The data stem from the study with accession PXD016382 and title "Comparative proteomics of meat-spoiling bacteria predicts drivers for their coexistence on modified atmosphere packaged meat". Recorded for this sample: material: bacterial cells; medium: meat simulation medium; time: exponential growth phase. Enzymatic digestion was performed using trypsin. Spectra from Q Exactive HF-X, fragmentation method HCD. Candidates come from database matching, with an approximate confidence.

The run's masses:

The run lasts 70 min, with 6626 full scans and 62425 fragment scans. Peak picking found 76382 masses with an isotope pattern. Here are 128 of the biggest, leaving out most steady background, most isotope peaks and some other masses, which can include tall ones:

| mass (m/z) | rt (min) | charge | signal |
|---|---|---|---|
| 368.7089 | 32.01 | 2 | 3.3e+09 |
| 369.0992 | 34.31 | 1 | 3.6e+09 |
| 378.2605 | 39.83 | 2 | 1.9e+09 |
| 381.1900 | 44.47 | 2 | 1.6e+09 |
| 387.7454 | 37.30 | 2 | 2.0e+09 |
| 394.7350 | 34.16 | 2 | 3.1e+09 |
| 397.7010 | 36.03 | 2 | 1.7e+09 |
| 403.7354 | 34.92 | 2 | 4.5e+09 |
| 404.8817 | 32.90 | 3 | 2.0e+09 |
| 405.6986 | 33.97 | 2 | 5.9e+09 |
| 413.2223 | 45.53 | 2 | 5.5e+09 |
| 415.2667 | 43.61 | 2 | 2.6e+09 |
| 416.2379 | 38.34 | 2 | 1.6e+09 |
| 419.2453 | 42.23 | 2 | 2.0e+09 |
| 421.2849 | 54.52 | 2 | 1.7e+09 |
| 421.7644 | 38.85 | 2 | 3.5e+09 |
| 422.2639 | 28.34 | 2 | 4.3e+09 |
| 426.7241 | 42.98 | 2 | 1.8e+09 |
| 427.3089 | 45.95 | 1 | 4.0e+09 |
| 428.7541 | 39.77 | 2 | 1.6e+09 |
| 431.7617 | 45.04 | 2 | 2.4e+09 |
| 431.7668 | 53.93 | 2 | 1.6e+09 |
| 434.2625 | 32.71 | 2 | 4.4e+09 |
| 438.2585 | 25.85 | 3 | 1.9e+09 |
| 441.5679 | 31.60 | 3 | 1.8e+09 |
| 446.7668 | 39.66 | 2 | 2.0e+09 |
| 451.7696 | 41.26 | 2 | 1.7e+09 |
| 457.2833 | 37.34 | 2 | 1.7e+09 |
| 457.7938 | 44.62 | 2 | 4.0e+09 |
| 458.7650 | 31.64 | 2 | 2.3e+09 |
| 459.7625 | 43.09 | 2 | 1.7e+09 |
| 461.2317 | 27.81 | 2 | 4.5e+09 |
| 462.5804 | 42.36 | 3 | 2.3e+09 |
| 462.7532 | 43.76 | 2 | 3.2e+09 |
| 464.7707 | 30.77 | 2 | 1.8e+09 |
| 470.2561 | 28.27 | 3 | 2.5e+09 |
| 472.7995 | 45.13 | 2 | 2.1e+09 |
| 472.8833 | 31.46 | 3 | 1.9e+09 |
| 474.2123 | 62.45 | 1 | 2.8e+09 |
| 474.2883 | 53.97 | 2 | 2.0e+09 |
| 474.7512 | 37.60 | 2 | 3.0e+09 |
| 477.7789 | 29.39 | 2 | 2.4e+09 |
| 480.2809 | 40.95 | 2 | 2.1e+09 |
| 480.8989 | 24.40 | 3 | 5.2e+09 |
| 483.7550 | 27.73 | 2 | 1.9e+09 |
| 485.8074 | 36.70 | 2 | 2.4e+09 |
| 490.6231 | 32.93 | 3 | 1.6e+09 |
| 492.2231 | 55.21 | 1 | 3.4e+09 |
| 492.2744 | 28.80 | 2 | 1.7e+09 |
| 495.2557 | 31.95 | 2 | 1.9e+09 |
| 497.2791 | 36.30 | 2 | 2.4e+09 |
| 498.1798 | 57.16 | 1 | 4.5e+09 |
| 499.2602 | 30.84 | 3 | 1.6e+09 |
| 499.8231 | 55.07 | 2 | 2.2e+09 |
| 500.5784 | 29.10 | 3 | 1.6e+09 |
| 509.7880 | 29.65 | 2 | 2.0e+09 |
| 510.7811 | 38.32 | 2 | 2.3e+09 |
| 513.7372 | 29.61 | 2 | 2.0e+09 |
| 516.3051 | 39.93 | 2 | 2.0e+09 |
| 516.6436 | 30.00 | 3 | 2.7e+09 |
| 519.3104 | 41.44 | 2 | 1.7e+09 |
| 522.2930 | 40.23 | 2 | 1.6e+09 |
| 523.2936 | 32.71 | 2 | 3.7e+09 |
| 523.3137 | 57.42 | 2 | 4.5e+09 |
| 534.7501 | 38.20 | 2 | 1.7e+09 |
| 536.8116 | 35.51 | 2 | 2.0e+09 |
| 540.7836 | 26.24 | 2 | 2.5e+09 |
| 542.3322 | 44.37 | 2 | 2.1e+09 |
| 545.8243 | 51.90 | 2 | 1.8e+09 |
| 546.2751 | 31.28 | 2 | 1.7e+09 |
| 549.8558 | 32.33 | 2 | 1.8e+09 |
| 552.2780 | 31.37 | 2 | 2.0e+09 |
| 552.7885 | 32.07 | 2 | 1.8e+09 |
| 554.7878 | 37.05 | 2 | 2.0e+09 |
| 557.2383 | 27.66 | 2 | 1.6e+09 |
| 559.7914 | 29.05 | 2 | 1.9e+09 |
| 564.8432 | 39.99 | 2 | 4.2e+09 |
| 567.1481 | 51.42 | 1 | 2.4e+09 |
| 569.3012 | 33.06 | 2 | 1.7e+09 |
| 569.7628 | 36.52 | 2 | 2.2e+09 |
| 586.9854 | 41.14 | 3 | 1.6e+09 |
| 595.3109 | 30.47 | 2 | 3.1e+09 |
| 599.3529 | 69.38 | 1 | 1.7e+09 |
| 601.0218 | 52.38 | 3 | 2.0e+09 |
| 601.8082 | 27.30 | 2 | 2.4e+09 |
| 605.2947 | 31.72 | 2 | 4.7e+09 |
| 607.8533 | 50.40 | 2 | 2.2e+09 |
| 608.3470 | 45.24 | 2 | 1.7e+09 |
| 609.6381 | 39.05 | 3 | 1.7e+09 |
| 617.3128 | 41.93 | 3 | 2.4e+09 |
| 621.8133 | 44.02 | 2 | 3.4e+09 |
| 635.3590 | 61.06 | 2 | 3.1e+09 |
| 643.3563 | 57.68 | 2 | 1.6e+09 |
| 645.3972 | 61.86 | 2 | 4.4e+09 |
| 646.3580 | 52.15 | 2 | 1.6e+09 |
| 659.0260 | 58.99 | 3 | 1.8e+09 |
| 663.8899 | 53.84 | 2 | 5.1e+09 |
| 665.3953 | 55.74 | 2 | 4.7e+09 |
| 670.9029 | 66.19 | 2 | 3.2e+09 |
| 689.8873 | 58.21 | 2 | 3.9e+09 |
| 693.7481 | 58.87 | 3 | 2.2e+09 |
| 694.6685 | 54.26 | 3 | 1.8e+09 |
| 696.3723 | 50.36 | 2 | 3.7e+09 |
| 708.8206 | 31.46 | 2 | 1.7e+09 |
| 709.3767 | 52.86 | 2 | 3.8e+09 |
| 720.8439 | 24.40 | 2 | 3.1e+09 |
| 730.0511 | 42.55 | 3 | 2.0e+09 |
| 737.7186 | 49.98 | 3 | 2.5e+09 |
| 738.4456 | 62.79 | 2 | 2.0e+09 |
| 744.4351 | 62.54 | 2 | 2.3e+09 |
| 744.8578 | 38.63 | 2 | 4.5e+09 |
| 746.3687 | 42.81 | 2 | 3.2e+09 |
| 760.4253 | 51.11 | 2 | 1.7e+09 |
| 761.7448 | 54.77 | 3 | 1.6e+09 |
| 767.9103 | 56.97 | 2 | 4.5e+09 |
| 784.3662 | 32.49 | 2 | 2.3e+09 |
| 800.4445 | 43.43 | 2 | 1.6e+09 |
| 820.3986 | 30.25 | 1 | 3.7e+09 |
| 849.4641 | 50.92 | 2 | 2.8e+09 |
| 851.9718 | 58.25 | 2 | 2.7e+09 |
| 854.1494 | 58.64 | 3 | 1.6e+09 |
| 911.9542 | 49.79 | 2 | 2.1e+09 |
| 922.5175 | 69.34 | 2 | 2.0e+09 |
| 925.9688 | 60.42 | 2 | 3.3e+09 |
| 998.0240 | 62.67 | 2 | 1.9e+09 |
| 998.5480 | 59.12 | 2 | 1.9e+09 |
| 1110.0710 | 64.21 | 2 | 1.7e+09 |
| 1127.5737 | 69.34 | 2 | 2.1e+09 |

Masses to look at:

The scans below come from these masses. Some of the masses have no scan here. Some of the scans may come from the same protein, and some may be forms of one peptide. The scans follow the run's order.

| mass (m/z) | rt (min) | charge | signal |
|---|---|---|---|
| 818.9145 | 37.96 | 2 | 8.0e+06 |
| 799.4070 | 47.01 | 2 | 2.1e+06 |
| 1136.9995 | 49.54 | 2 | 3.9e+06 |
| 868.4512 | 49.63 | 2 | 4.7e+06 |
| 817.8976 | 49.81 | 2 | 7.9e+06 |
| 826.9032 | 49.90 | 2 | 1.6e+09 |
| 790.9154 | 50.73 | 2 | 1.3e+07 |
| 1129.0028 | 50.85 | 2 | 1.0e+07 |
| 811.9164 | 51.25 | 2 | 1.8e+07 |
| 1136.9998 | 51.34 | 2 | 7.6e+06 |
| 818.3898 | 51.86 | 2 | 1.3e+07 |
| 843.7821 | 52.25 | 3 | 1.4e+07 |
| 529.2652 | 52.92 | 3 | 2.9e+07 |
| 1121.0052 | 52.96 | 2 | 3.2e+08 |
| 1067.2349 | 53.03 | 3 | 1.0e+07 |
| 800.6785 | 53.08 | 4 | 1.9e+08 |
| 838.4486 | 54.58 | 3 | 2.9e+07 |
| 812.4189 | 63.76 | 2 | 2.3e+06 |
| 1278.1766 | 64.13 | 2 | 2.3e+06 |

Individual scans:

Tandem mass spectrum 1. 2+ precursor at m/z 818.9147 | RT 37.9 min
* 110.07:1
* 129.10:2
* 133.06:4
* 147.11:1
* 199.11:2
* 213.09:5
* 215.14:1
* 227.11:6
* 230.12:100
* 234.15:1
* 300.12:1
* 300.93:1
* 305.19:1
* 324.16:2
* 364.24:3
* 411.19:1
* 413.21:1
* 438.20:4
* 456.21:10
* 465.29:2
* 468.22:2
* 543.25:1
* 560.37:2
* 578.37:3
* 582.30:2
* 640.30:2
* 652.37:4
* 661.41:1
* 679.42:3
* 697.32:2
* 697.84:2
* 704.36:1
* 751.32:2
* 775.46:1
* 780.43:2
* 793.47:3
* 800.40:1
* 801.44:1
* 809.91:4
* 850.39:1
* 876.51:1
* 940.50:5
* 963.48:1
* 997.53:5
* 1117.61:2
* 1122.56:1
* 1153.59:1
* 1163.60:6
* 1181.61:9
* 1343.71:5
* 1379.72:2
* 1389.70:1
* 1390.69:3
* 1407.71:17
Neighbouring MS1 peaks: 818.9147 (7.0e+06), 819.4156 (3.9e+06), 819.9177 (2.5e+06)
What each peak is: 133.06 is y1 +N | 230.12 is y2 +P | 456.21 is y4 +PE | 543.25 is y5 +S | 640.30 is y6 +P | 697.32 is y7 +G | 364.24 is b3 +ILH | 465.29 is b4 +T | 578.37 is b5 +L | 679.42 is b6 +T | 793.47 is b7 +N | 940.50 is b8 +M(+15.99) | 997.53 is b9 +G | 1181.61 is b11 +PS | 1407.71 is b13 +PE | 704.36 is b13++ | 213.09 is y2-NH3 | 438.20 is y4-H2O | 560.37 is b5-H2O | 661.41 is b6-H2O | 775.46 is b7-H2O | 876.51 is b8-CH4SO | 1117.61 is b11-CH4SO | 1163.60 is b11-H2O | 582.30 is b11-H2O++ | 1343.71 is b13-CH4SO | 1389.70 is b13-H2O | 1390.69 is b13-NH3 | 1379.72 is a13 | 809.91 is precursor-H2O++ | 199.11 is int(PE-CO) | 215.14 is int(TL) | 227.11 is int(PE) | 324.16 is int(PEP) | 411.19 is int(PSPE) | 110.07 is immonium H
Candidate: ILHTLTNM(+15.99)GPSPEPN, probability 99%
From: Formate acetyltransferase (pflB, A0AAW9KBM5)

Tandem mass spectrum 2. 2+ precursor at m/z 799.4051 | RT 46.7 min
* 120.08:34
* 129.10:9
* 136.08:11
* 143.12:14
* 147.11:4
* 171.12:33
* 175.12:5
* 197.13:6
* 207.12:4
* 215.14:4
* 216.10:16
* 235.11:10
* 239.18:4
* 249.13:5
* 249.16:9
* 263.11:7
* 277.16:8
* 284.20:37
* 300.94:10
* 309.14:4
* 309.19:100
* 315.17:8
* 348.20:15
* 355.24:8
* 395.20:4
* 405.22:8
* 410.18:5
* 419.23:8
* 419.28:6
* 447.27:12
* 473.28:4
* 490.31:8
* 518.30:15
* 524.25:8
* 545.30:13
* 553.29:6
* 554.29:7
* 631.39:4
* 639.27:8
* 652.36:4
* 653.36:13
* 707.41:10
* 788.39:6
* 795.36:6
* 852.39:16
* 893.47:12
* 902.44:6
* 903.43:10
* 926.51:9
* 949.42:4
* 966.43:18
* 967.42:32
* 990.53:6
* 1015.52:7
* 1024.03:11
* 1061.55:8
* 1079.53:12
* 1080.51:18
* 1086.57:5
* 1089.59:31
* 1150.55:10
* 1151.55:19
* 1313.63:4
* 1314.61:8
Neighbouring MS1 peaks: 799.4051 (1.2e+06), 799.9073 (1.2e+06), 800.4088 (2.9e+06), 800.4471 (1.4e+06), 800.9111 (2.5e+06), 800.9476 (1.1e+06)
What each peak is: 147.11 is y1 +K | 395.20 is y3 +M(+15.99)T | 524.25 is y4 +E | 639.27 is y5 +D | 795.36 is y7 +GV | 852.39 is y8 +G | 967.42 is y9 +N(+0.98) | 1080.51 is y10 +I | 1151.55 is y11 +A | 1314.61 is y12 +Y | 171.12 is b2 +AV | 284.20 is b3 +L | 447.27 is b4 +Y | 518.30 is b5 +A | 631.39 is b6 +I | 129.10 is y1-H2O | 788.39 is y8-CH4SO | 143.12 is a2 | 490.31 is a5 | 348.20 is int(LYA) | 136.08 is immonium Y
Candidate: AVLYAIN(+0.98)GGVDEM(+15.99)TK, probability 98%
From: Formate acetyltransferase (pflB, A0AAW9KBM5)

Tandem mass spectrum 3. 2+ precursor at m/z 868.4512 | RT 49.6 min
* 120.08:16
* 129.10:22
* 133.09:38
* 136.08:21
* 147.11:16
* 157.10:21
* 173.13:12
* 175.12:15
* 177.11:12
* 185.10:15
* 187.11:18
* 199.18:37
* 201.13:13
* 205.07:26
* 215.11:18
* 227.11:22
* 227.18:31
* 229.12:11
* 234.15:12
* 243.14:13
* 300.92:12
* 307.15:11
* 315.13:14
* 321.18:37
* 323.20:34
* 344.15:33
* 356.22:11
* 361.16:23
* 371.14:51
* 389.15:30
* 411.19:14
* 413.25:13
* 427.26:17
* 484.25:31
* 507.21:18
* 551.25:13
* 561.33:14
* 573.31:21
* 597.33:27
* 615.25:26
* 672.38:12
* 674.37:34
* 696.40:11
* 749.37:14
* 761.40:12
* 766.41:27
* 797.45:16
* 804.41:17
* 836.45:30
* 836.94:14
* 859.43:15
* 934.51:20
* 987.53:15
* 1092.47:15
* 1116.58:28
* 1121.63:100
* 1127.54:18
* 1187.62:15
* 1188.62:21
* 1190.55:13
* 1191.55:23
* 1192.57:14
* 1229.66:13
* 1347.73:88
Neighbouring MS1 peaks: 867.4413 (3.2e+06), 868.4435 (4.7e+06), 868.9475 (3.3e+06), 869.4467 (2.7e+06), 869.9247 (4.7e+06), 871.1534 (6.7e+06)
What each peak is: 147.11 is y1 +K | 234.15 is y2 +S | 321.18 is y3 +S | 484.25 is y4 +Y | 597.33 is y5 +L | 696.40 is y6 +V | 797.45 is y7 +T | 1121.63 is y10 +PNL | 1347.73 is y12 +PE | 674.37 is y12++ | 766.41 is y14++ +PS | 205.07 is b2 +M(+15.99)G | 389.15 is b4 +PS | 615.25 is b6 +PE | 129.10 is y1-H2O | 371.14 is b4-H2O | 551.25 is b6-CH4SO | 361.16 is a4 | 836.45 is precursor-CH4SO++ | 859.43 is precursor-H2O++ | 411.19 is int(PSPE) | 136.08 is immonium Y
Candidate: M(+15.99)GPSPEPNLTVLYSSK, probability 90%
From: Formate acetyltransferase (pflB, A0AAW9KBM5)

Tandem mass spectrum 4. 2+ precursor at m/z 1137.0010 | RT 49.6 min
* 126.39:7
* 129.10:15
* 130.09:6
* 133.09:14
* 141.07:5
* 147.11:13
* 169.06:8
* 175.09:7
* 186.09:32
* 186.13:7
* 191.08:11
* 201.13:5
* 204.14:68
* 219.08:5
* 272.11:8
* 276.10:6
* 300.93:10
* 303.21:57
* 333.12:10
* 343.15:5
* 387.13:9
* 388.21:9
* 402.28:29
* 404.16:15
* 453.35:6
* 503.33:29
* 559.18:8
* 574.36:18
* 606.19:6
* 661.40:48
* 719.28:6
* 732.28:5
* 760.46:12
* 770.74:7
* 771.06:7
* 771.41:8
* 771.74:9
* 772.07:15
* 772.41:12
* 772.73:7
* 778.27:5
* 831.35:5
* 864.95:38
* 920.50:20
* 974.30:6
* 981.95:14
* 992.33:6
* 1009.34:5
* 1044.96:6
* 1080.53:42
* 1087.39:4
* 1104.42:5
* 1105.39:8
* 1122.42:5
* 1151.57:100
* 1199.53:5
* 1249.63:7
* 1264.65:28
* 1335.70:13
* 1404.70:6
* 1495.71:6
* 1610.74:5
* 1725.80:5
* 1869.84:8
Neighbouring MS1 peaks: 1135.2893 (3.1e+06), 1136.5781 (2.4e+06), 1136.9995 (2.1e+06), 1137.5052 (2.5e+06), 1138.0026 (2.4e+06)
What each peak is: 147.11 is y1 +K | 204.14 is y2 +G | 303.21 is y3 +V | 402.28 is y4 +V | 503.33 is y5 +T | 574.36 is y6 +A | 661.40 is y7 +S | 760.46 is y8 +V | 920.50 is y9 +C(+57.02) | 1080.53 is y10 +C(+57.02) | 1151.57 is y11 +A | 1264.65 is y12 +I | 1335.70 is y13 +A | 1495.71 is y14 +C(+57.02) | 1725.80 is y16 +DD | 1869.84 is y18 +GS | 186.09 is b2 +AN | 404.16 is b3 +W(+31.99) | 778.27 is b7 | 1009.34 is b9 +C(+57.02)A | 1122.42 is b10 +I | 129.10 is y1-H2O | 130.09 is y1-NH3 | 186.13 is y2-H2O | 169.06 is b2-NH3 | 387.13 is b3-NH3 | 992.33 is b9-NH3 | 1104.42 is b10-H2O | 201.13 is int(TV) | 276.10 is int(W(+31.99)G) | 333.12 is int(NW(+31.99))
Candidate: ANW(+31.99)GSDDC(+57.02)AIAC(+57.02)C(+57.02)VSATVVGK, probability 90%
From: Formate acetyltransferase (pflB, A0AAW9KBM5)

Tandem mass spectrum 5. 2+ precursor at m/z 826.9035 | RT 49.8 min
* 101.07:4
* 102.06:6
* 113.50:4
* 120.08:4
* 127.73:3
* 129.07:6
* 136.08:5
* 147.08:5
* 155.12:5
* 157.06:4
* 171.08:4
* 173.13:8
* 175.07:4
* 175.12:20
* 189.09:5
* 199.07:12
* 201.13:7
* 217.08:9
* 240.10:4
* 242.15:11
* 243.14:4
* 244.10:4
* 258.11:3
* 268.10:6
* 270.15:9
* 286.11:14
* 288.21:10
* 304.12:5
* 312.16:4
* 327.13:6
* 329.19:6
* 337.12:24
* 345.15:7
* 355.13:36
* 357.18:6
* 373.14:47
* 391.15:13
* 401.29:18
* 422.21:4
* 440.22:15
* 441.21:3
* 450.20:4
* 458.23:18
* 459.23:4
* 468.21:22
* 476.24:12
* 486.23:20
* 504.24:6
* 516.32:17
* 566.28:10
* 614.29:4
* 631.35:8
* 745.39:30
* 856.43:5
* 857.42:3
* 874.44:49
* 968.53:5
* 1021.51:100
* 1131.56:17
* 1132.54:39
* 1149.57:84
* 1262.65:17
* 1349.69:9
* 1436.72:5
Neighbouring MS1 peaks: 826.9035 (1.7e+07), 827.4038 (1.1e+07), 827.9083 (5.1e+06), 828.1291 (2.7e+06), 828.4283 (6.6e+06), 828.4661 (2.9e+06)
What each peak is: 175.12 is y1 +R | 288.21 is y2 +L | 401.29 is y3 +L | 516.32 is y4 +D | 631.35 is y5 +D | 745.39 is y6 +N | 874.44 is y7 +E | 1021.51 is y8 +F | 1149.57 is y9 +Q | 1262.65 is y10 +I | 1349.69 is y11 +S | 1436.72 is y12 +S | 217.08 is b2 +ES | 304.12 is b3 +S | 391.15 is b4 +S | 504.24 is b5 +I | 856.43 is y7-H2O | 857.42 is y7-NH3 | 1131.56 is y9-H2O | 1132.54 is y9-NH3 | 566.28 is y9-H2O++ | 199.07 is b2-H2O | 286.11 is b3-H2O | 373.14 is b4-H2O | 486.23 is b5-H2O | 614.29 is b6-H2O | 102.06 is a1 | 189.09 is a2 | 476.24 is a5 | 147.08 is int(SS-CO) | 157.06 is int(SS-H2O) | 173.13 is int(SI-CO) | 175.07 is int(SS) | 201.13 is int(SI) | 242.15 is int(IQ) | 244.10 is int(EN) | 329.19 is int(SIQ) | 101.07 is immonium Q | 120.08 is immonium F
Candidate: ESSSIQFENDDLLR, probability 99%
From: Formate acetyltransferase (pflB, A0AAW9KBM5)

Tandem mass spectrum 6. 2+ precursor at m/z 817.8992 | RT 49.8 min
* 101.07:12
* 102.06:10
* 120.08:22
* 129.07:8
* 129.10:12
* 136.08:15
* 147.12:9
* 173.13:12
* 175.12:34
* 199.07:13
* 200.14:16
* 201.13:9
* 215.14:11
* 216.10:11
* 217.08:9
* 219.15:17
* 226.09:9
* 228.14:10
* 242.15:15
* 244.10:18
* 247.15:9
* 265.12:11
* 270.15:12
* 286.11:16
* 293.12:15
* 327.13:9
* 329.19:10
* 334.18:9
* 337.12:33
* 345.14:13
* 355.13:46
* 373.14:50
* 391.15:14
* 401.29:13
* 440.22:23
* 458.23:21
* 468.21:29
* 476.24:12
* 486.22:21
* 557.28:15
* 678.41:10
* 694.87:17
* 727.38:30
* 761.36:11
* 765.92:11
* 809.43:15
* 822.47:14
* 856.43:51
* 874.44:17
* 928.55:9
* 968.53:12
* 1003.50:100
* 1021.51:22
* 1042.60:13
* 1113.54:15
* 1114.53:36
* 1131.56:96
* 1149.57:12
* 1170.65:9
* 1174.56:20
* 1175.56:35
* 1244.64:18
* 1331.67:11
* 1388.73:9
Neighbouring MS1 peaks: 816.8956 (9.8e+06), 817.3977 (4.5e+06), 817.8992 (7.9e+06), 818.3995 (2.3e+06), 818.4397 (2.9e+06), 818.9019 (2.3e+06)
What each peak is: 175.12 is y1 +R | 401.29 is y3 +LL | 727.38 is y6 +ND(-18.01)D | 856.43 is y7 +E | 1003.50 is y8 +F | 1131.56 is y9 +Q | 1244.64 is y10 +I | 1331.67 is y11 +S | 217.08 is b2 +ES | 391.15 is b4 +SS | 1113.54 is y9-H2O | 1114.53 is y9-NH3 | 557.28 is y9-H2O++ | 199.07 is b2-H2O | 286.11 is b3-H2O | 373.14 is b4-H2O | 486.22 is b5-H2O | 761.36 is b7-H2O | 102.06 is a1 | 173.13 is int(SI-CO) | 201.13 is int(SI) | 216.10 is int(EN-CO) | 226.09 is int(EN-H2O) | 242.15 is int(IQ) | 244.10 is int(EN) | 329.19 is int(SIQ) | 101.07 is immonium Q | 120.08 is immonium F
Candidate: ESSSIQFEND(-18.01)DLLR, probability 45% or ESSSIQFENDD(-18.01)LLR, probability 45%
The fragments leave the site open.
From: Formate acetyltransferase (pflB, A0AAW9KBM5)

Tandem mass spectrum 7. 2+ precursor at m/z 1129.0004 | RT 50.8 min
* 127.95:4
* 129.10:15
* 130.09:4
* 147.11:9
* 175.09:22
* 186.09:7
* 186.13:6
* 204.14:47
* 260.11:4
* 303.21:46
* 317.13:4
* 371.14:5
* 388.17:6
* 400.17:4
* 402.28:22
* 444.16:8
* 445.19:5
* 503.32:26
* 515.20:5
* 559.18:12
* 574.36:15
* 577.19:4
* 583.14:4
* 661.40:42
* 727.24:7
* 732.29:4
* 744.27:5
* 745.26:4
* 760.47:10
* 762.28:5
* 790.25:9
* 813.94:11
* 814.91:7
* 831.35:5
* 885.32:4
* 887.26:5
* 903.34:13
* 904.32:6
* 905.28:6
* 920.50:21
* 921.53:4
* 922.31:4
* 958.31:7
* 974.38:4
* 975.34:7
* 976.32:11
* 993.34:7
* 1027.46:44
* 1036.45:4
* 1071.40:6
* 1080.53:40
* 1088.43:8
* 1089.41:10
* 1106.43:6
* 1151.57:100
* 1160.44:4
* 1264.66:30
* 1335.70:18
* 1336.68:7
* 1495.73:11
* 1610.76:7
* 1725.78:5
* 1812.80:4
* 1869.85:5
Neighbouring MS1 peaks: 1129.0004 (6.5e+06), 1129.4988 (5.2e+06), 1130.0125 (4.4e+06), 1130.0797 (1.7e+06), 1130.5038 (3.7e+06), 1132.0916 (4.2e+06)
Against scan 4, the neutral mass is about 16.00 Da lighter. The peaks in common include scan 4's y9, y10, y11, y12, y13, y14, y16 and y18. Moved by the same mass: that scan's b3 to 388.17, b7 to 762.28, b9 to 993.34, b10 to 1106.43.
What each peak is: 147.11 is y1 +K | 204.14 is y2 +G | 303.21 is y3 +V | 402.28 is y4 +V | 503.32 is y5 +T | 574.36 is y6 +A | 661.40 is y7 +S | 760.47 is y8 +V | 920.50 is y9 +C(+57.02) | 1080.53 is y10 +C(+57.02) | 1151.57 is y11 +A | 1264.66 is y12 +I | 1335.70 is y13 +A | 1495.73 is y14 +C(+57.02) | 1610.76 is y15 +D | 1725.78 is y16 +D | 1869.85 is y18 +GS | 186.09 is b2 +AN | 388.17 is b3 +W(+15.99) | 445.19 is b4 +G | 762.28 is b7 +SDD | 922.31 is b8 +C(+57.02) | 993.34 is b9 +A | 1106.43 is b10 +I | 129.10 is y1-H2O | 130.09 is y1-NH3 | 186.13 is y2-H2O | 1027.46 is y19-H2O++ | 371.14 is b3-NH3 | 515.20 is b5-NH3 | 744.27 is b7-H2O | 745.26 is b7-NH3 | 905.28 is b8-NH3 | 975.34 is b9-H2O | 976.32 is b9-NH3 | 1088.43 is b10-H2O | 1089.41 is b10-NH3 | 1160.44 is b11-NH3 | 260.11 is int(W(+15.99)G) | 317.13 is int(NW(+15.99))
Candidate: ANW(+15.99)GSDDC(+57.02)AIAC(+57.02)C(+57.02)VSATVVGK, probability 90%
From: Formate acetyltransferase (pflB, A0AAW9KBM5)

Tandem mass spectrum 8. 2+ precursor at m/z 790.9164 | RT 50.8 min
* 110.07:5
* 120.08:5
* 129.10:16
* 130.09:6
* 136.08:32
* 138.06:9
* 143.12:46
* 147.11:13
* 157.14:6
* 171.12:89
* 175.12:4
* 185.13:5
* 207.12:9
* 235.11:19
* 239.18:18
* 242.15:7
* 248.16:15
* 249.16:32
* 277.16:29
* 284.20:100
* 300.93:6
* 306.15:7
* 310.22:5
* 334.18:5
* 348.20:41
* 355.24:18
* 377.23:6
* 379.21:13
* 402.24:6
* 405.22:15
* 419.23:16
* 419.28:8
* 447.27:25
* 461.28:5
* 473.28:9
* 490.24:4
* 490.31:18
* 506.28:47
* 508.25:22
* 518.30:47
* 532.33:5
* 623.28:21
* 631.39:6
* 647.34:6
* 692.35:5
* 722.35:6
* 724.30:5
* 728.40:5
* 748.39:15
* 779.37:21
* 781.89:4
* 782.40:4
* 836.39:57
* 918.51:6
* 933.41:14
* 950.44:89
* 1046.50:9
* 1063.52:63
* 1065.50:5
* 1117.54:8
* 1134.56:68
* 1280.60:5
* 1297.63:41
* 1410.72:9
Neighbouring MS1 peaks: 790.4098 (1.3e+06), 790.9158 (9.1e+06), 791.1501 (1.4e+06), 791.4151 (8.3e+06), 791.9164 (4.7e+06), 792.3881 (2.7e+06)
Compared with scan 2, this peptide measures about 16.98 Da lighter. Shared peaks include that scan's b2, b3, b4, b5, b6 and y1. Moved by the same mass: that scan's y9 to 950.44, y10 to 1063.52, y11 to 1134.56, y12 to 1297.63.
What each peak is: 147.11 is y1 +K | 248.16 is y2 +T | 379.21 is y3 +M | 508.25 is y4 +E | 623.28 is y5 +D | 722.35 is y6 +V | 779.37 is y7 +G | 836.39 is y8 +G | 950.44 is y9 +N | 1063.52 is y10 +I | 1134.56 is y11 +A | 1297.63 is y12 +Y | 1410.72 is y13 +L | 171.12 is b2 +AV | 284.20 is b3 +L | 447.27 is b4 +Y | 518.30 is b5 +A | 631.39 is b6 +I | 129.10 is y1-H2O | 130.09 is y1-NH3 | 490.24 is y4-H2O | 933.41 is y9-NH3 | 1046.50 is y10-NH3 | 1117.54 is y11-NH3 | 1280.60 is y12-NH3 | 143.12 is a2 | 490.31 is a5 | 782.40 is precursor-NH3++ | 157.14 is int(AI-CO) | 185.13 is int(AI) | 207.12 is int(YA-CO) | 235.11 is int(YA) | 249.16 is int(LY-CO) | 277.16 is int(LY) | 348.20 is int(LYA) | 461.28 is int(LYAI) | 136.08 is immonium Y
Candidate: AVLYAINGGVDEMTK, probability 99%
From: Formate acetyltransferase (pflB, A0AAW9KBM5)

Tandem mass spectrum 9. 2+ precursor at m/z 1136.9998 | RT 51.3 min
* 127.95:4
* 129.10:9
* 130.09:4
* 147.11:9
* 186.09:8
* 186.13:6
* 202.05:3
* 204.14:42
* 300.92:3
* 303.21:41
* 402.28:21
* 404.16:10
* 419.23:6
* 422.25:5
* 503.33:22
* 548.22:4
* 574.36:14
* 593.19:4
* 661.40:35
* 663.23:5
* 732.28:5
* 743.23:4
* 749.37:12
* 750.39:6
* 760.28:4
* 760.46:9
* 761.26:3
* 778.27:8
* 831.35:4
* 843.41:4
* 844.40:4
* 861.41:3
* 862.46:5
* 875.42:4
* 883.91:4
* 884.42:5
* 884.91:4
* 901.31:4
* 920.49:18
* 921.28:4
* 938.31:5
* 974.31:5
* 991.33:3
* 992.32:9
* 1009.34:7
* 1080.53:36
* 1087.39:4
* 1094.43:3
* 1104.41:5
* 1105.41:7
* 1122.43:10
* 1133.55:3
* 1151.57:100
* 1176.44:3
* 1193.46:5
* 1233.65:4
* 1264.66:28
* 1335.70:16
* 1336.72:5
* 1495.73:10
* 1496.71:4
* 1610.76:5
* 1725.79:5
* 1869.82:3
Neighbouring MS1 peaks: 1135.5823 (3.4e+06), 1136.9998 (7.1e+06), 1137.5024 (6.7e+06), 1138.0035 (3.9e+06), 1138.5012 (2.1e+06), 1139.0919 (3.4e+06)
The same precursor as scan 4, but 2 min later. The peaks in common include scan 4's y8, y9, y10, y11, y12, y13, y14 and y16.
What each peak is: 147.11 is y1 +K | 204.14 is y2 +G | 303.21 is y3 +V | 402.28 is y4 +V | 503.33 is y5 +T | 574.36 is y6 +A | 661.40 is y7 +S | 760.46 is y8 +V | 920.49 is y9 +C(+57.02) | 1080.53 is y10 +C(+57.02) | 1151.57 is y11 +A | 1264.66 is y12 +I | 1335.70 is y13 +A | 1495.73 is y14 +C(+57.02) | 1610.76 is y15 +D | 1725.79 is y16 +D | 186.09 is b2 +AN | 404.16 is b3 +W(+31.99) | 548.22 is b5 +GS | 778.27 is b7 +DD | 938.31 is b8 +C(+57.02) | 1009.34 is b9 +A | 1122.43 is b10 +I | 1193.46 is b11 +A | 129.10 is y1-H2O | 130.09 is y1-NH3 | 186.13 is y2-H2O | 921.28 is b8-NH3 | 991.33 is b9-H2O | 992.32 is b9-NH3 | 1104.41 is b10-H2O | 1105.41 is b10-NH3 | 1176.44 is b11-NH3 | 1094.43 is a10
Candidate: ANW(+31.99)GSDDC(+57.02)AIAC(+57.02)C(+57.02)VSATVVGK, probability 90%
From: Formate acetyltransferase (pflB, A0AAW9KBM5)

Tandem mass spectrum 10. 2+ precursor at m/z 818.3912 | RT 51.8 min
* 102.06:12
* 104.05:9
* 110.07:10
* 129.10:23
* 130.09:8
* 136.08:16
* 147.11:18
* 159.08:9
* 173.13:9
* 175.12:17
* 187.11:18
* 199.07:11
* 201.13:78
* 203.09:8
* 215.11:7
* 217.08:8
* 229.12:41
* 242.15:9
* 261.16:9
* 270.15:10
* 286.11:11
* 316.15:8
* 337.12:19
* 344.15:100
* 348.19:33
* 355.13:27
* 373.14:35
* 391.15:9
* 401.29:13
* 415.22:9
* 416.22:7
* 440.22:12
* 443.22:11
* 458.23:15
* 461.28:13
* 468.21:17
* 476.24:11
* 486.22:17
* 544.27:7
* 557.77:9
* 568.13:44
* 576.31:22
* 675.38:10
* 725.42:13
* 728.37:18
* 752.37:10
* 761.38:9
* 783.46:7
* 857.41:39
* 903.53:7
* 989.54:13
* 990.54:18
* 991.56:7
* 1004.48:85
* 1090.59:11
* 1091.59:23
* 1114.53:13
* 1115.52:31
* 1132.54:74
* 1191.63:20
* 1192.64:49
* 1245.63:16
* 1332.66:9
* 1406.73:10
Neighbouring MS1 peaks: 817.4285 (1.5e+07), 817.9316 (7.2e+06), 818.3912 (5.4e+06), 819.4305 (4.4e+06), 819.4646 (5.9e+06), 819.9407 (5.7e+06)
Relative to scan 5, this peptide measures about 17.02 Da lighter. Shared peaks include scan 5's b2, b4, y1 and y3. Moved by the same mass: scan 5's y6 to 728.37, y7 to 857.41, y8 to 1004.48, y9 to 1132.54, y10 to 1245.63.
What each peak is: 175.12 is y1 +R | 401.29 is y3 +LL | 728.37 is y6 +N(-17.03)DD | 857.41 is y7 +E | 1004.48 is y8 +F | 1132.54 is y9 +Q | 1245.63 is y10 +I | 1332.66 is y11 +S | 217.08 is b2 +ES | 391.15 is b4 +SS | 1114.53 is y9-H2O | 1115.52 is y9-NH3 | 557.77 is y9-H2O++ | 199.07 is b2-H2O | 286.11 is b3-H2O | 373.14 is b4-H2O | 486.22 is b5-H2O | 102.06 is a1 | 344.15 is int(DDL) | 416.22 is int(SSIQ)
Candidate: ESSSIQFEN(-17.03)DDLLR, probability 70%
From: Formate acetyltransferase (pflB, A0AAW9KBM5), if the peptide is right

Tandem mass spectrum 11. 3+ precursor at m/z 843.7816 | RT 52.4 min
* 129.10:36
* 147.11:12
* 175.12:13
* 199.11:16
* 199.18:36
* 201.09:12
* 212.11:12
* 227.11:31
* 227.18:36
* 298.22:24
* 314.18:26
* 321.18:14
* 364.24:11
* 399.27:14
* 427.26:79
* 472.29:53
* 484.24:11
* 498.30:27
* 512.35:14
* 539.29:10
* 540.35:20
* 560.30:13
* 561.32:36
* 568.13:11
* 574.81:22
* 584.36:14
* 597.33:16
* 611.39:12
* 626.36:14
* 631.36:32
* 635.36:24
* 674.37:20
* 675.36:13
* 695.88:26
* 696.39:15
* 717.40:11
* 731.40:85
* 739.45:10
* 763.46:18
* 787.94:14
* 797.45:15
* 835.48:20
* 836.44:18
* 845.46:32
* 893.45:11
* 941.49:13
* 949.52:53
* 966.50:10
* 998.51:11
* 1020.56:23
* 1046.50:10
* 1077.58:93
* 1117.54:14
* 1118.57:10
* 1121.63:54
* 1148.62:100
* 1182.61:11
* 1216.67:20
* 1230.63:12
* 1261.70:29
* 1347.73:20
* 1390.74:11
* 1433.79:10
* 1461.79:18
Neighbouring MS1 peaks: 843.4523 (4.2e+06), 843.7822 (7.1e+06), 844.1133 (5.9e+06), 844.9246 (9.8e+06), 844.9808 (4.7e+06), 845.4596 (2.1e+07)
Relative to scan 3, this peptide measures about 793.44 Da heavier. Recurring here: scan 3's y1, y3, y4, y5, y7, y10, y12 and y12++. Shifted by that mass: scan 3's b2 to 998.51 (b9 here), b4 to 1182.61 (b11 here).
What each peak is: 147.11 is y1 +K | 321.18 is y3 +SS | 484.24 is y4 +Y | 597.33 is y5 +L | 797.45 is y7 +TV | 1121.63 is y10 +PNL | 561.32 is y10++ | 1347.73 is y12 +PE | 674.37 is y12++ | 227.18 is b2 +IL | 364.24 is b3 +H | 941.49 is b8 | 998.51 is b9 +G | 1182.61 is b11 +PS | 129.10 is y1-H2O | 199.18 is a2
Candidate: ILHTLTN(+0.98)M(+15.99)GPSPEPNLTVLYSSK, probability 90%
From: Formate acetyltransferase (pflB, A0AAW9KBM5)

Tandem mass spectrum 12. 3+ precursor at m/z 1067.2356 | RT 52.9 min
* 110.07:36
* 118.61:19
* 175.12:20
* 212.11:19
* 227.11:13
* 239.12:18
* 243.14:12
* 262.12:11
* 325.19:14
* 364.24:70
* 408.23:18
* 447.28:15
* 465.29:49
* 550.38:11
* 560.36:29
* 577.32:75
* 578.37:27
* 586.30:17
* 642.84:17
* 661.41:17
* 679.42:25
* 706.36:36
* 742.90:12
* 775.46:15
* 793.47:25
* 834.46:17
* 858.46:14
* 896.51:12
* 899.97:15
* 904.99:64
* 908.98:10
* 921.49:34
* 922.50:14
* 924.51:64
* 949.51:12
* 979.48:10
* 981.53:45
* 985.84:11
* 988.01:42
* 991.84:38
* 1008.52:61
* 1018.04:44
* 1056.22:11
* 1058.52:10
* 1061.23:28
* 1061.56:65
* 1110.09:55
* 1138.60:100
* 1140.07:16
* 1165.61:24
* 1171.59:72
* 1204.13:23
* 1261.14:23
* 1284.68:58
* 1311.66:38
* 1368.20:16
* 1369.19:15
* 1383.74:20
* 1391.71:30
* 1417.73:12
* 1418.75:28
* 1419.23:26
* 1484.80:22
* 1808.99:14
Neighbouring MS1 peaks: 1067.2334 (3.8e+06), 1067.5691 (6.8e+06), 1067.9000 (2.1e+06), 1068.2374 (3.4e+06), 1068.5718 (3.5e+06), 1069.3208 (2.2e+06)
Relative to scan 1, this peptide measures about 1562.87 Da heavier. Shared peaks include scan 1's b3, b4, b5, b6 and b7.
What each peak is: 175.12 is y1 +R | 577.32 is y5 | 706.36 is y6 +E | 834.46 is y7 +K | 921.49 is y8 +S | 1008.52 is y9 +S | 1171.59 is y10 +Y | 586.30 is y10++ | 1284.68 is y11 +L | 642.84 is y11++ | 1383.74 is y12 +V | 1484.80 is y13 +T | 742.90 is y13++ | 1808.99 is y16 +PNL | 904.99 is y16++ | 1018.04 is y18++ +PE | 1061.56 is y19++ +S | 1110.09 is y20++ +P | 1138.60 is y21++ +G | 1204.13 is y22++ +M | 1261.14 is y23++ +N | 1311.66 is y24++ +T | 1368.20 is y25++ +L | 991.84 is y27+++ +HT | 364.24 is b3 +ILH | 465.29 is b4 +T | 578.37 is b5 +L | 679.42 is b6 +T | 793.47 is b7 +N | 924.51 is b8 +M | 981.53 is b9 +G | 1165.61 is b11 +PS | 1391.71 is b13 +PE | 858.46 is b16++ +PNL | 908.98 is b17++ +T | 447.28 is b4-H2O | 560.36 is b5-H2O | 661.41 is b6-H2O | 899.97 is b17-H2O++ | 949.51 is b18-H2O++ | 550.38 is a5 | 1061.23 is precursor-H2O+++ | 212.11 is int(PN) | 227.11 is int(PE) | 239.12 is int(HT) | 325.19 is int(PNL) | 110.07 is immonium H
Candidate: ILHTLTNMGPSPEPNLTVLYSSKEPTGFR, probability 99%
From: Formate acetyltransferase (pflB, A0AAW9KBM5)

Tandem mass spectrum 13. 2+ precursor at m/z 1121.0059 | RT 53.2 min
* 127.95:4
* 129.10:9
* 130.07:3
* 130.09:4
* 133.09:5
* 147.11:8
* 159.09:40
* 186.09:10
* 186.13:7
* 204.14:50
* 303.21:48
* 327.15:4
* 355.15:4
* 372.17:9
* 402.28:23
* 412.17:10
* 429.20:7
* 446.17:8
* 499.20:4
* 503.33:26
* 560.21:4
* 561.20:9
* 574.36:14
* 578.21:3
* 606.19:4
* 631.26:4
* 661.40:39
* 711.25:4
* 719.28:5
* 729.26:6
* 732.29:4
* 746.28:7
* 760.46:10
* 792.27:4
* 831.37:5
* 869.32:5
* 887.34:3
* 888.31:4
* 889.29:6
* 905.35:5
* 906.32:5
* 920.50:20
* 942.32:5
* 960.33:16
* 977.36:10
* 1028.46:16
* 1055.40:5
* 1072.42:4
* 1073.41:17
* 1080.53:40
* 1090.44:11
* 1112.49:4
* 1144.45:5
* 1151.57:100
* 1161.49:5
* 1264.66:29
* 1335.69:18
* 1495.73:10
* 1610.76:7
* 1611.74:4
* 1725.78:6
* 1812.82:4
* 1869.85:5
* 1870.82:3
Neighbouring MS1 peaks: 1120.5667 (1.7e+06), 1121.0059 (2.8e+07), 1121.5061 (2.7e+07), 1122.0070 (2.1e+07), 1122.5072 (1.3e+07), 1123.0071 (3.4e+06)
Compared with scan 7, the neutral mass is about 15.99 Da lighter. The peaks in common include that scan's y10, y11, y12, y13, y14, y15, y16 and y18. Shifted by that mass: that scan's b3 to 372.17, b4 to 429.20, b7 to 746.28, b8 to 906.32, b9 to 977.36.
What each peak is: 147.11 is y1 +K | 204.14 is y2 +G | 303.21 is y3 +V | 402.28 is y4 +V | 503.33 is y5 +T | 574.36 is y6 +A | 661.40 is y7 +S | 760.46 is y8 +V | 920.50 is y9 +C(+57.02) | 1080.53 is y10 +C(+57.02) | 1151.57 is y11 +A | 1264.66 is y12 +I | 1335.69 is y13 +A | 1495.73 is y14 +C(+57.02) | 1610.76 is y15 +D | 1725.78 is y16 +D | 1812.82 is y17 +S | 1869.85 is y18 +G | 1028.46 is y19++ +W | 186.09 is b2 +AN | 372.17 is b3 +W | 429.20 is b4 +G | 631.26 is b6 +SD | 746.28 is b7 +D | 906.32 is b8 +C(+57.02) | 977.36 is b9 +A | 1090.44 is b10 +I | 1161.49 is b11 +A | 129.10 is y1-H2O | 130.09 is y1-NH3 | 186.13 is y2-H2O | 355.15 is b3-NH3 | 412.17 is b4-NH3 | 499.20 is b5-NH3 | 729.26 is b7-NH3 | 888.31 is b8-H2O | 889.29 is b8-NH3 | 960.33 is b9-NH3 | 1072.42 is b10-H2O | 1073.41 is b10-NH3 | 1144.45 is b11-NH3 | 1112.49 is precursor-NH3++ | 446.17 is int(WGSD) | 159.09 is immonium W
Candidate: ANWGSDDC(+57.02)AIAC(+57.02)C(+57.02)VSATVVGK, probability 99%
From: Formate acetyltransferase (pflB, A0AAW9KBM5)

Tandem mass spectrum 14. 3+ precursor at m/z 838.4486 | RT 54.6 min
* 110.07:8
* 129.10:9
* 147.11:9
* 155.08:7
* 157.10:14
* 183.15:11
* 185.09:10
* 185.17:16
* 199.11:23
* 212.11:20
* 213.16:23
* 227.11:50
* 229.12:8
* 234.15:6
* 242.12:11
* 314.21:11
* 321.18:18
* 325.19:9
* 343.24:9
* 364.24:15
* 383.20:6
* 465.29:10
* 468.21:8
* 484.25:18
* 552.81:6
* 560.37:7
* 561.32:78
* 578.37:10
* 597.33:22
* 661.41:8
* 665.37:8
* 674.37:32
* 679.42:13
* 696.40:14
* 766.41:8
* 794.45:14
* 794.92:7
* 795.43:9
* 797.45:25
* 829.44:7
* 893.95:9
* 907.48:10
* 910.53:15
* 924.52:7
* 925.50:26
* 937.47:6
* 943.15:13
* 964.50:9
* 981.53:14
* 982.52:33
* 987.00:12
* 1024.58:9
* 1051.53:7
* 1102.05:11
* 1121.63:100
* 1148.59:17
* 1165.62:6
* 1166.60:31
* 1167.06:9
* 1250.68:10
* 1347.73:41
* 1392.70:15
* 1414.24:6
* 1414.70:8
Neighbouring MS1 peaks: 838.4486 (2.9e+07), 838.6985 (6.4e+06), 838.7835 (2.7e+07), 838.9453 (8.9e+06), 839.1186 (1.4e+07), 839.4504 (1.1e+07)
Against scan 11, the neutral mass is about 16.00 Da lighter. Recurring here: that scan's y3, y4, y5, y7, y10, y10++, y12 and y12++. Shifted by that mass: scan 11's b8 to 925.50, b9 to 982.52, b11 to 1166.60.
What each peak is: 147.11 is y1 +K | 234.15 is y2 +S | 321.18 is y3 +S | 484.25 is y4 +Y | 597.33 is y5 +L | 696.40 is y6 +V | 797.45 is y7 +T | 910.53 is y8 +L | 1024.58 is y9 +N | 1121.63 is y10 +P | 561.32 is y10++ | 1250.68 is y11 +E | 1347.73 is y12 +P | 674.37 is y12++ | 766.41 is y14++ +PS | 794.92 is y15++ +G | 364.24 is b3 +ILH | 465.29 is b4 +T | 578.37 is b5 +L | 679.42 is b6 +T | 794.45 is b7 +N(+0.98) | 925.50 is b8 +M | 982.52 is b9 +G | 1166.60 is b11 +PS | 1392.70 is b13 +PE | 129.10 is y1-H2O | 552.81 is y10-NH3++ | 665.37 is y12-H2O++ | 661.41 is b6-H2O | 907.48 is b8-H2O | 964.50 is b9-H2O | 1148.59 is b11-H2O | 155.08 is int(GP) | 157.10 is int(PS-CO) | 185.09 is int(PS) | 185.17 is int(VL-CO) | 199.11 is int(PE-CO) | 212.11 is int(PN) | 213.16 is int(VL) | 227.11 is int(PE) | 242.12 is int(GPS) | 314.21 is int(LTV) | 325.19 is int(PNL) | 110.07 is immonium H
Candidate: ILHTLTN(+0.98)MGPSPEPNLTVLYSSK, probability 99%
From: Formate acetyltransferase (pflB, A0AAW9KBM5)

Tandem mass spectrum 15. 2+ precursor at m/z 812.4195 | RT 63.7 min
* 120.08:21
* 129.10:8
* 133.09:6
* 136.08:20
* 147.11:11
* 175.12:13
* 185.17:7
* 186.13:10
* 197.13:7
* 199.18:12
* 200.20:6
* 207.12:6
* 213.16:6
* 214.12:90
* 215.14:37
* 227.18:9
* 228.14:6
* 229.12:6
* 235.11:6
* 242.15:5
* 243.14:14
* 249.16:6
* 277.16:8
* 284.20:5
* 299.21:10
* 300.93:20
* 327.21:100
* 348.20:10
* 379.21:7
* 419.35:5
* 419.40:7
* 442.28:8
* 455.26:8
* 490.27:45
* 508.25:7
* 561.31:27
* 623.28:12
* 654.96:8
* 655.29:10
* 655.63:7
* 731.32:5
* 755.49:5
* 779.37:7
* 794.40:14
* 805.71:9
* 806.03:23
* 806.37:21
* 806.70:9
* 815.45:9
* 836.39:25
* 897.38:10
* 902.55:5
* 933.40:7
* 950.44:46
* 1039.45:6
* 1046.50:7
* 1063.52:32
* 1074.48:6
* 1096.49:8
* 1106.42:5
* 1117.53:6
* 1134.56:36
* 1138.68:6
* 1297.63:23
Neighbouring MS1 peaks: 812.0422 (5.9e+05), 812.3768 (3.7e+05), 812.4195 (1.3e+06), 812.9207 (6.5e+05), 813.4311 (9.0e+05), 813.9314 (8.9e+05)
Relative to scan 8, this peptide measures about 43.01 Da heavier. The peaks in common include scan 8's y4, y5, y7, y8, y9, y10, y11 and y12. Shifted by that mass: that scan's b2 to 214.12, b3 to 327.21, b4 to 490.27, b5 to 561.31.
What each peak is: 147.11 is y1 +K | 379.21 is y3 +MT | 508.25 is y4 +E | 623.28 is y5 +D | 779.37 is y7 +GV | 836.39 is y8 +G | 950.44 is y9 +N | 1063.52 is y10 +I | 1134.56 is y11 +A | 1297.63 is y12 +Y | 214.12 is b2 +(+43.01)-AV | 327.21 is b3 +L | 490.27 is b4 +Y | 561.31 is b5 +A | 129.10 is y1-H2O | 933.40 is y9-NH3 | 1046.50 is y10-NH3 | 1117.53 is y11-NH3 | 186.13 is a2 | 299.21 is a3 | 185.17 is int(VL-CO) | 207.12 is int(YA-CO) | 213.16 is int(VL) | 228.14 is int(IN) | 235.11 is int(YA) | 249.16 is int(LY-CO) | 277.16 is int(LY) | 348.20 is int(LYA) | 136.08 is immonium Y
Candidate: (+43.01)-AVLYAINGGVDEMTK, probability 90%
From: Formate acetyltransferase (pflB, A0AAW9KBM5)

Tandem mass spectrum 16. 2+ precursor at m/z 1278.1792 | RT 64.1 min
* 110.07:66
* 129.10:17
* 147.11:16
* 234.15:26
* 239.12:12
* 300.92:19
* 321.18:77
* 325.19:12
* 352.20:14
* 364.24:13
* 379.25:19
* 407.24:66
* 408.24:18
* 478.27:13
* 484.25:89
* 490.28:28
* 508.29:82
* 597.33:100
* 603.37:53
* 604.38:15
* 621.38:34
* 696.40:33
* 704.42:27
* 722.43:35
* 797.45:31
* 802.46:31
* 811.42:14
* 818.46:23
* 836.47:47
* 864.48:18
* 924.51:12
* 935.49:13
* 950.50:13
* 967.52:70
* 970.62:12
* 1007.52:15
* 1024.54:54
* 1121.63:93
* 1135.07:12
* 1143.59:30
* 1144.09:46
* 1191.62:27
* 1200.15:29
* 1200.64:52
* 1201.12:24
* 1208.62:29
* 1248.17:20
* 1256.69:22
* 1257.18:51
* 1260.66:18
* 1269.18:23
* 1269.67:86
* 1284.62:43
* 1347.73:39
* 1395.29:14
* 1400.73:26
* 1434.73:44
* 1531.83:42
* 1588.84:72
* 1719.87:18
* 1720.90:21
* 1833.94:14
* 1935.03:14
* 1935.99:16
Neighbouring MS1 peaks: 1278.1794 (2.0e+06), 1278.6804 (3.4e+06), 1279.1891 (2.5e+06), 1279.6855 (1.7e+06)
Compared with scan 14, the neutral mass is about 42.02 Da heavier. Shared peaks include scan 14's y2, y3, y4, y5, y6, y7, y10 and y12. Moved by the same mass: scan 14's b7 to 836.47, b8 to 967.52, b9 to 1024.54, b11 to 1208.62, b13 to 1434.73.
What each peak is: 147.11 is y1 +K | 234.15 is y2 +S | 321.18 is y3 +S | 484.25 is y4 +Y | 597.33 is y5 +L | 696.40 is y6 +V | 797.45 is y7 +T | 1121.63 is y10 +PNL | 1347.73 is y12 +PE | 1531.83 is y14 +PS | 1588.84 is y15 +G | 1719.87 is y16 +M | 1833.94 is y17 +N | 1143.59 is y21++ | 407.24 is b3 +(+43.01)-ILH | 508.29 is b4 +T | 621.38 is b5 +L | 722.43 is b6 +T | 836.47 is b7 +N | 967.52 is b8 +M | 1024.54 is b9 +G | 1208.62 is b11 +PS | 1434.73 is b13 +PE | 1135.07 is y21-NH3++ | 1191.62 is y22-NH3++ | 490.28 is b4-H2O | 603.37 is b5-H2O | 704.42 is b6-H2O | 818.46 is b7-H2O | 950.50 is b8-NH3 | 1007.52 is b9-NH3 | 129.10 is a1 | 379.25 is a3 | 1269.18 is precursor-H2O++ | 1269.67 is precursor-NH3++ | 239.12 is int(HT) | 325.19 is int(PNL) | 352.20 is int(LHT) | 110.07 is immonium H | 1144.09 is y21++ isotope
Candidate: (+43.01)-ILHTLTNMGPSPEPNLTVLYSSK, probability 90%
From: Formate acetyltransferase (pflB, A0AAW9KBM5)

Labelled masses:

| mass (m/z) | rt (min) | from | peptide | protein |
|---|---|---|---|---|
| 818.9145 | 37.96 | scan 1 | ILHTLTNM(+15.99)GPSPEPN | pflB |
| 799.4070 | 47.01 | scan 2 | AVLYAIN(+0.98)GGVDEM(+15.99)TK | pflB |
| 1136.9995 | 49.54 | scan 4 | ANW(+31.99)GSDDC(+57.02)AIAC(+57.02)C(+57.02)VSATVVGK | pflB |
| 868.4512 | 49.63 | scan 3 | M(+15.99)GPSPEPNLTVLYSSK | pflB |
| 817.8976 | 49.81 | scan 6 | ESSSIQFEND(-18.01)DLLR (site uncertain) | pflB |
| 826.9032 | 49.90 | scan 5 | ESSSIQFENDDLLR | pflB |
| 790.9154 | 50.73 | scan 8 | AVLYAINGGVDEMTK | pflB |
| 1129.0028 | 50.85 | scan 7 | ANW(+15.99)GSDDC(+57.02)AIAC(+57.02)C(+57.02)VSATVVGK | pflB |
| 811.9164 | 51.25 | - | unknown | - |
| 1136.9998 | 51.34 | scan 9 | ANW(+31.99)GSDDC(+57.02)AIAC(+57.02)C(+57.02)VSATVVGK | pflB |
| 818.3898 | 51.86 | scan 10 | ESSSIQFEN(-17.03)DDLLR (uncertain) | pflB, if the peptide is right |
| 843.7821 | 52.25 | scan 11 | ILHTLTN(+0.98)M(+15.99)GPSPEPNLTVLYSSK | pflB |
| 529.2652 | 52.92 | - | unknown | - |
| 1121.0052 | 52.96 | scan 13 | ANWGSDDC(+57.02)AIAC(+57.02)C(+57.02)VSATVVGK | pflB |
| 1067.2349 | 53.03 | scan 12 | ILHTLTNMGPSPEPNLTVLYSSKEPTGFR | pflB |
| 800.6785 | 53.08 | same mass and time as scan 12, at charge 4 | ILHTLTNMGPSPEPNLTVLYSSKEPTGFR | pflB |
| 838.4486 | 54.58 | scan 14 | ILHTLTN(+0.98)MGPSPEPNLTVLYSSK | pflB |
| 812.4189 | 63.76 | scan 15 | (+43.01)-AVLYAINGGVDEMTK | pflB |
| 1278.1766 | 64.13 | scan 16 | (+43.01)-ILHTLTNMGPSPEPNLTVLYSSK | pflB |

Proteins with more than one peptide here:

- Scans 1, 2, 3, 4, 5, 6, 7, 8, 9, 11, 12, 13, 14, 15 and 16: 7 peptides of Formate acetyltransferase (pflB, A0AAW9KBM5). These scans cover residues 345-373, 382-416 and 430-444 of its 748 residues. Scan 10 may belong here too.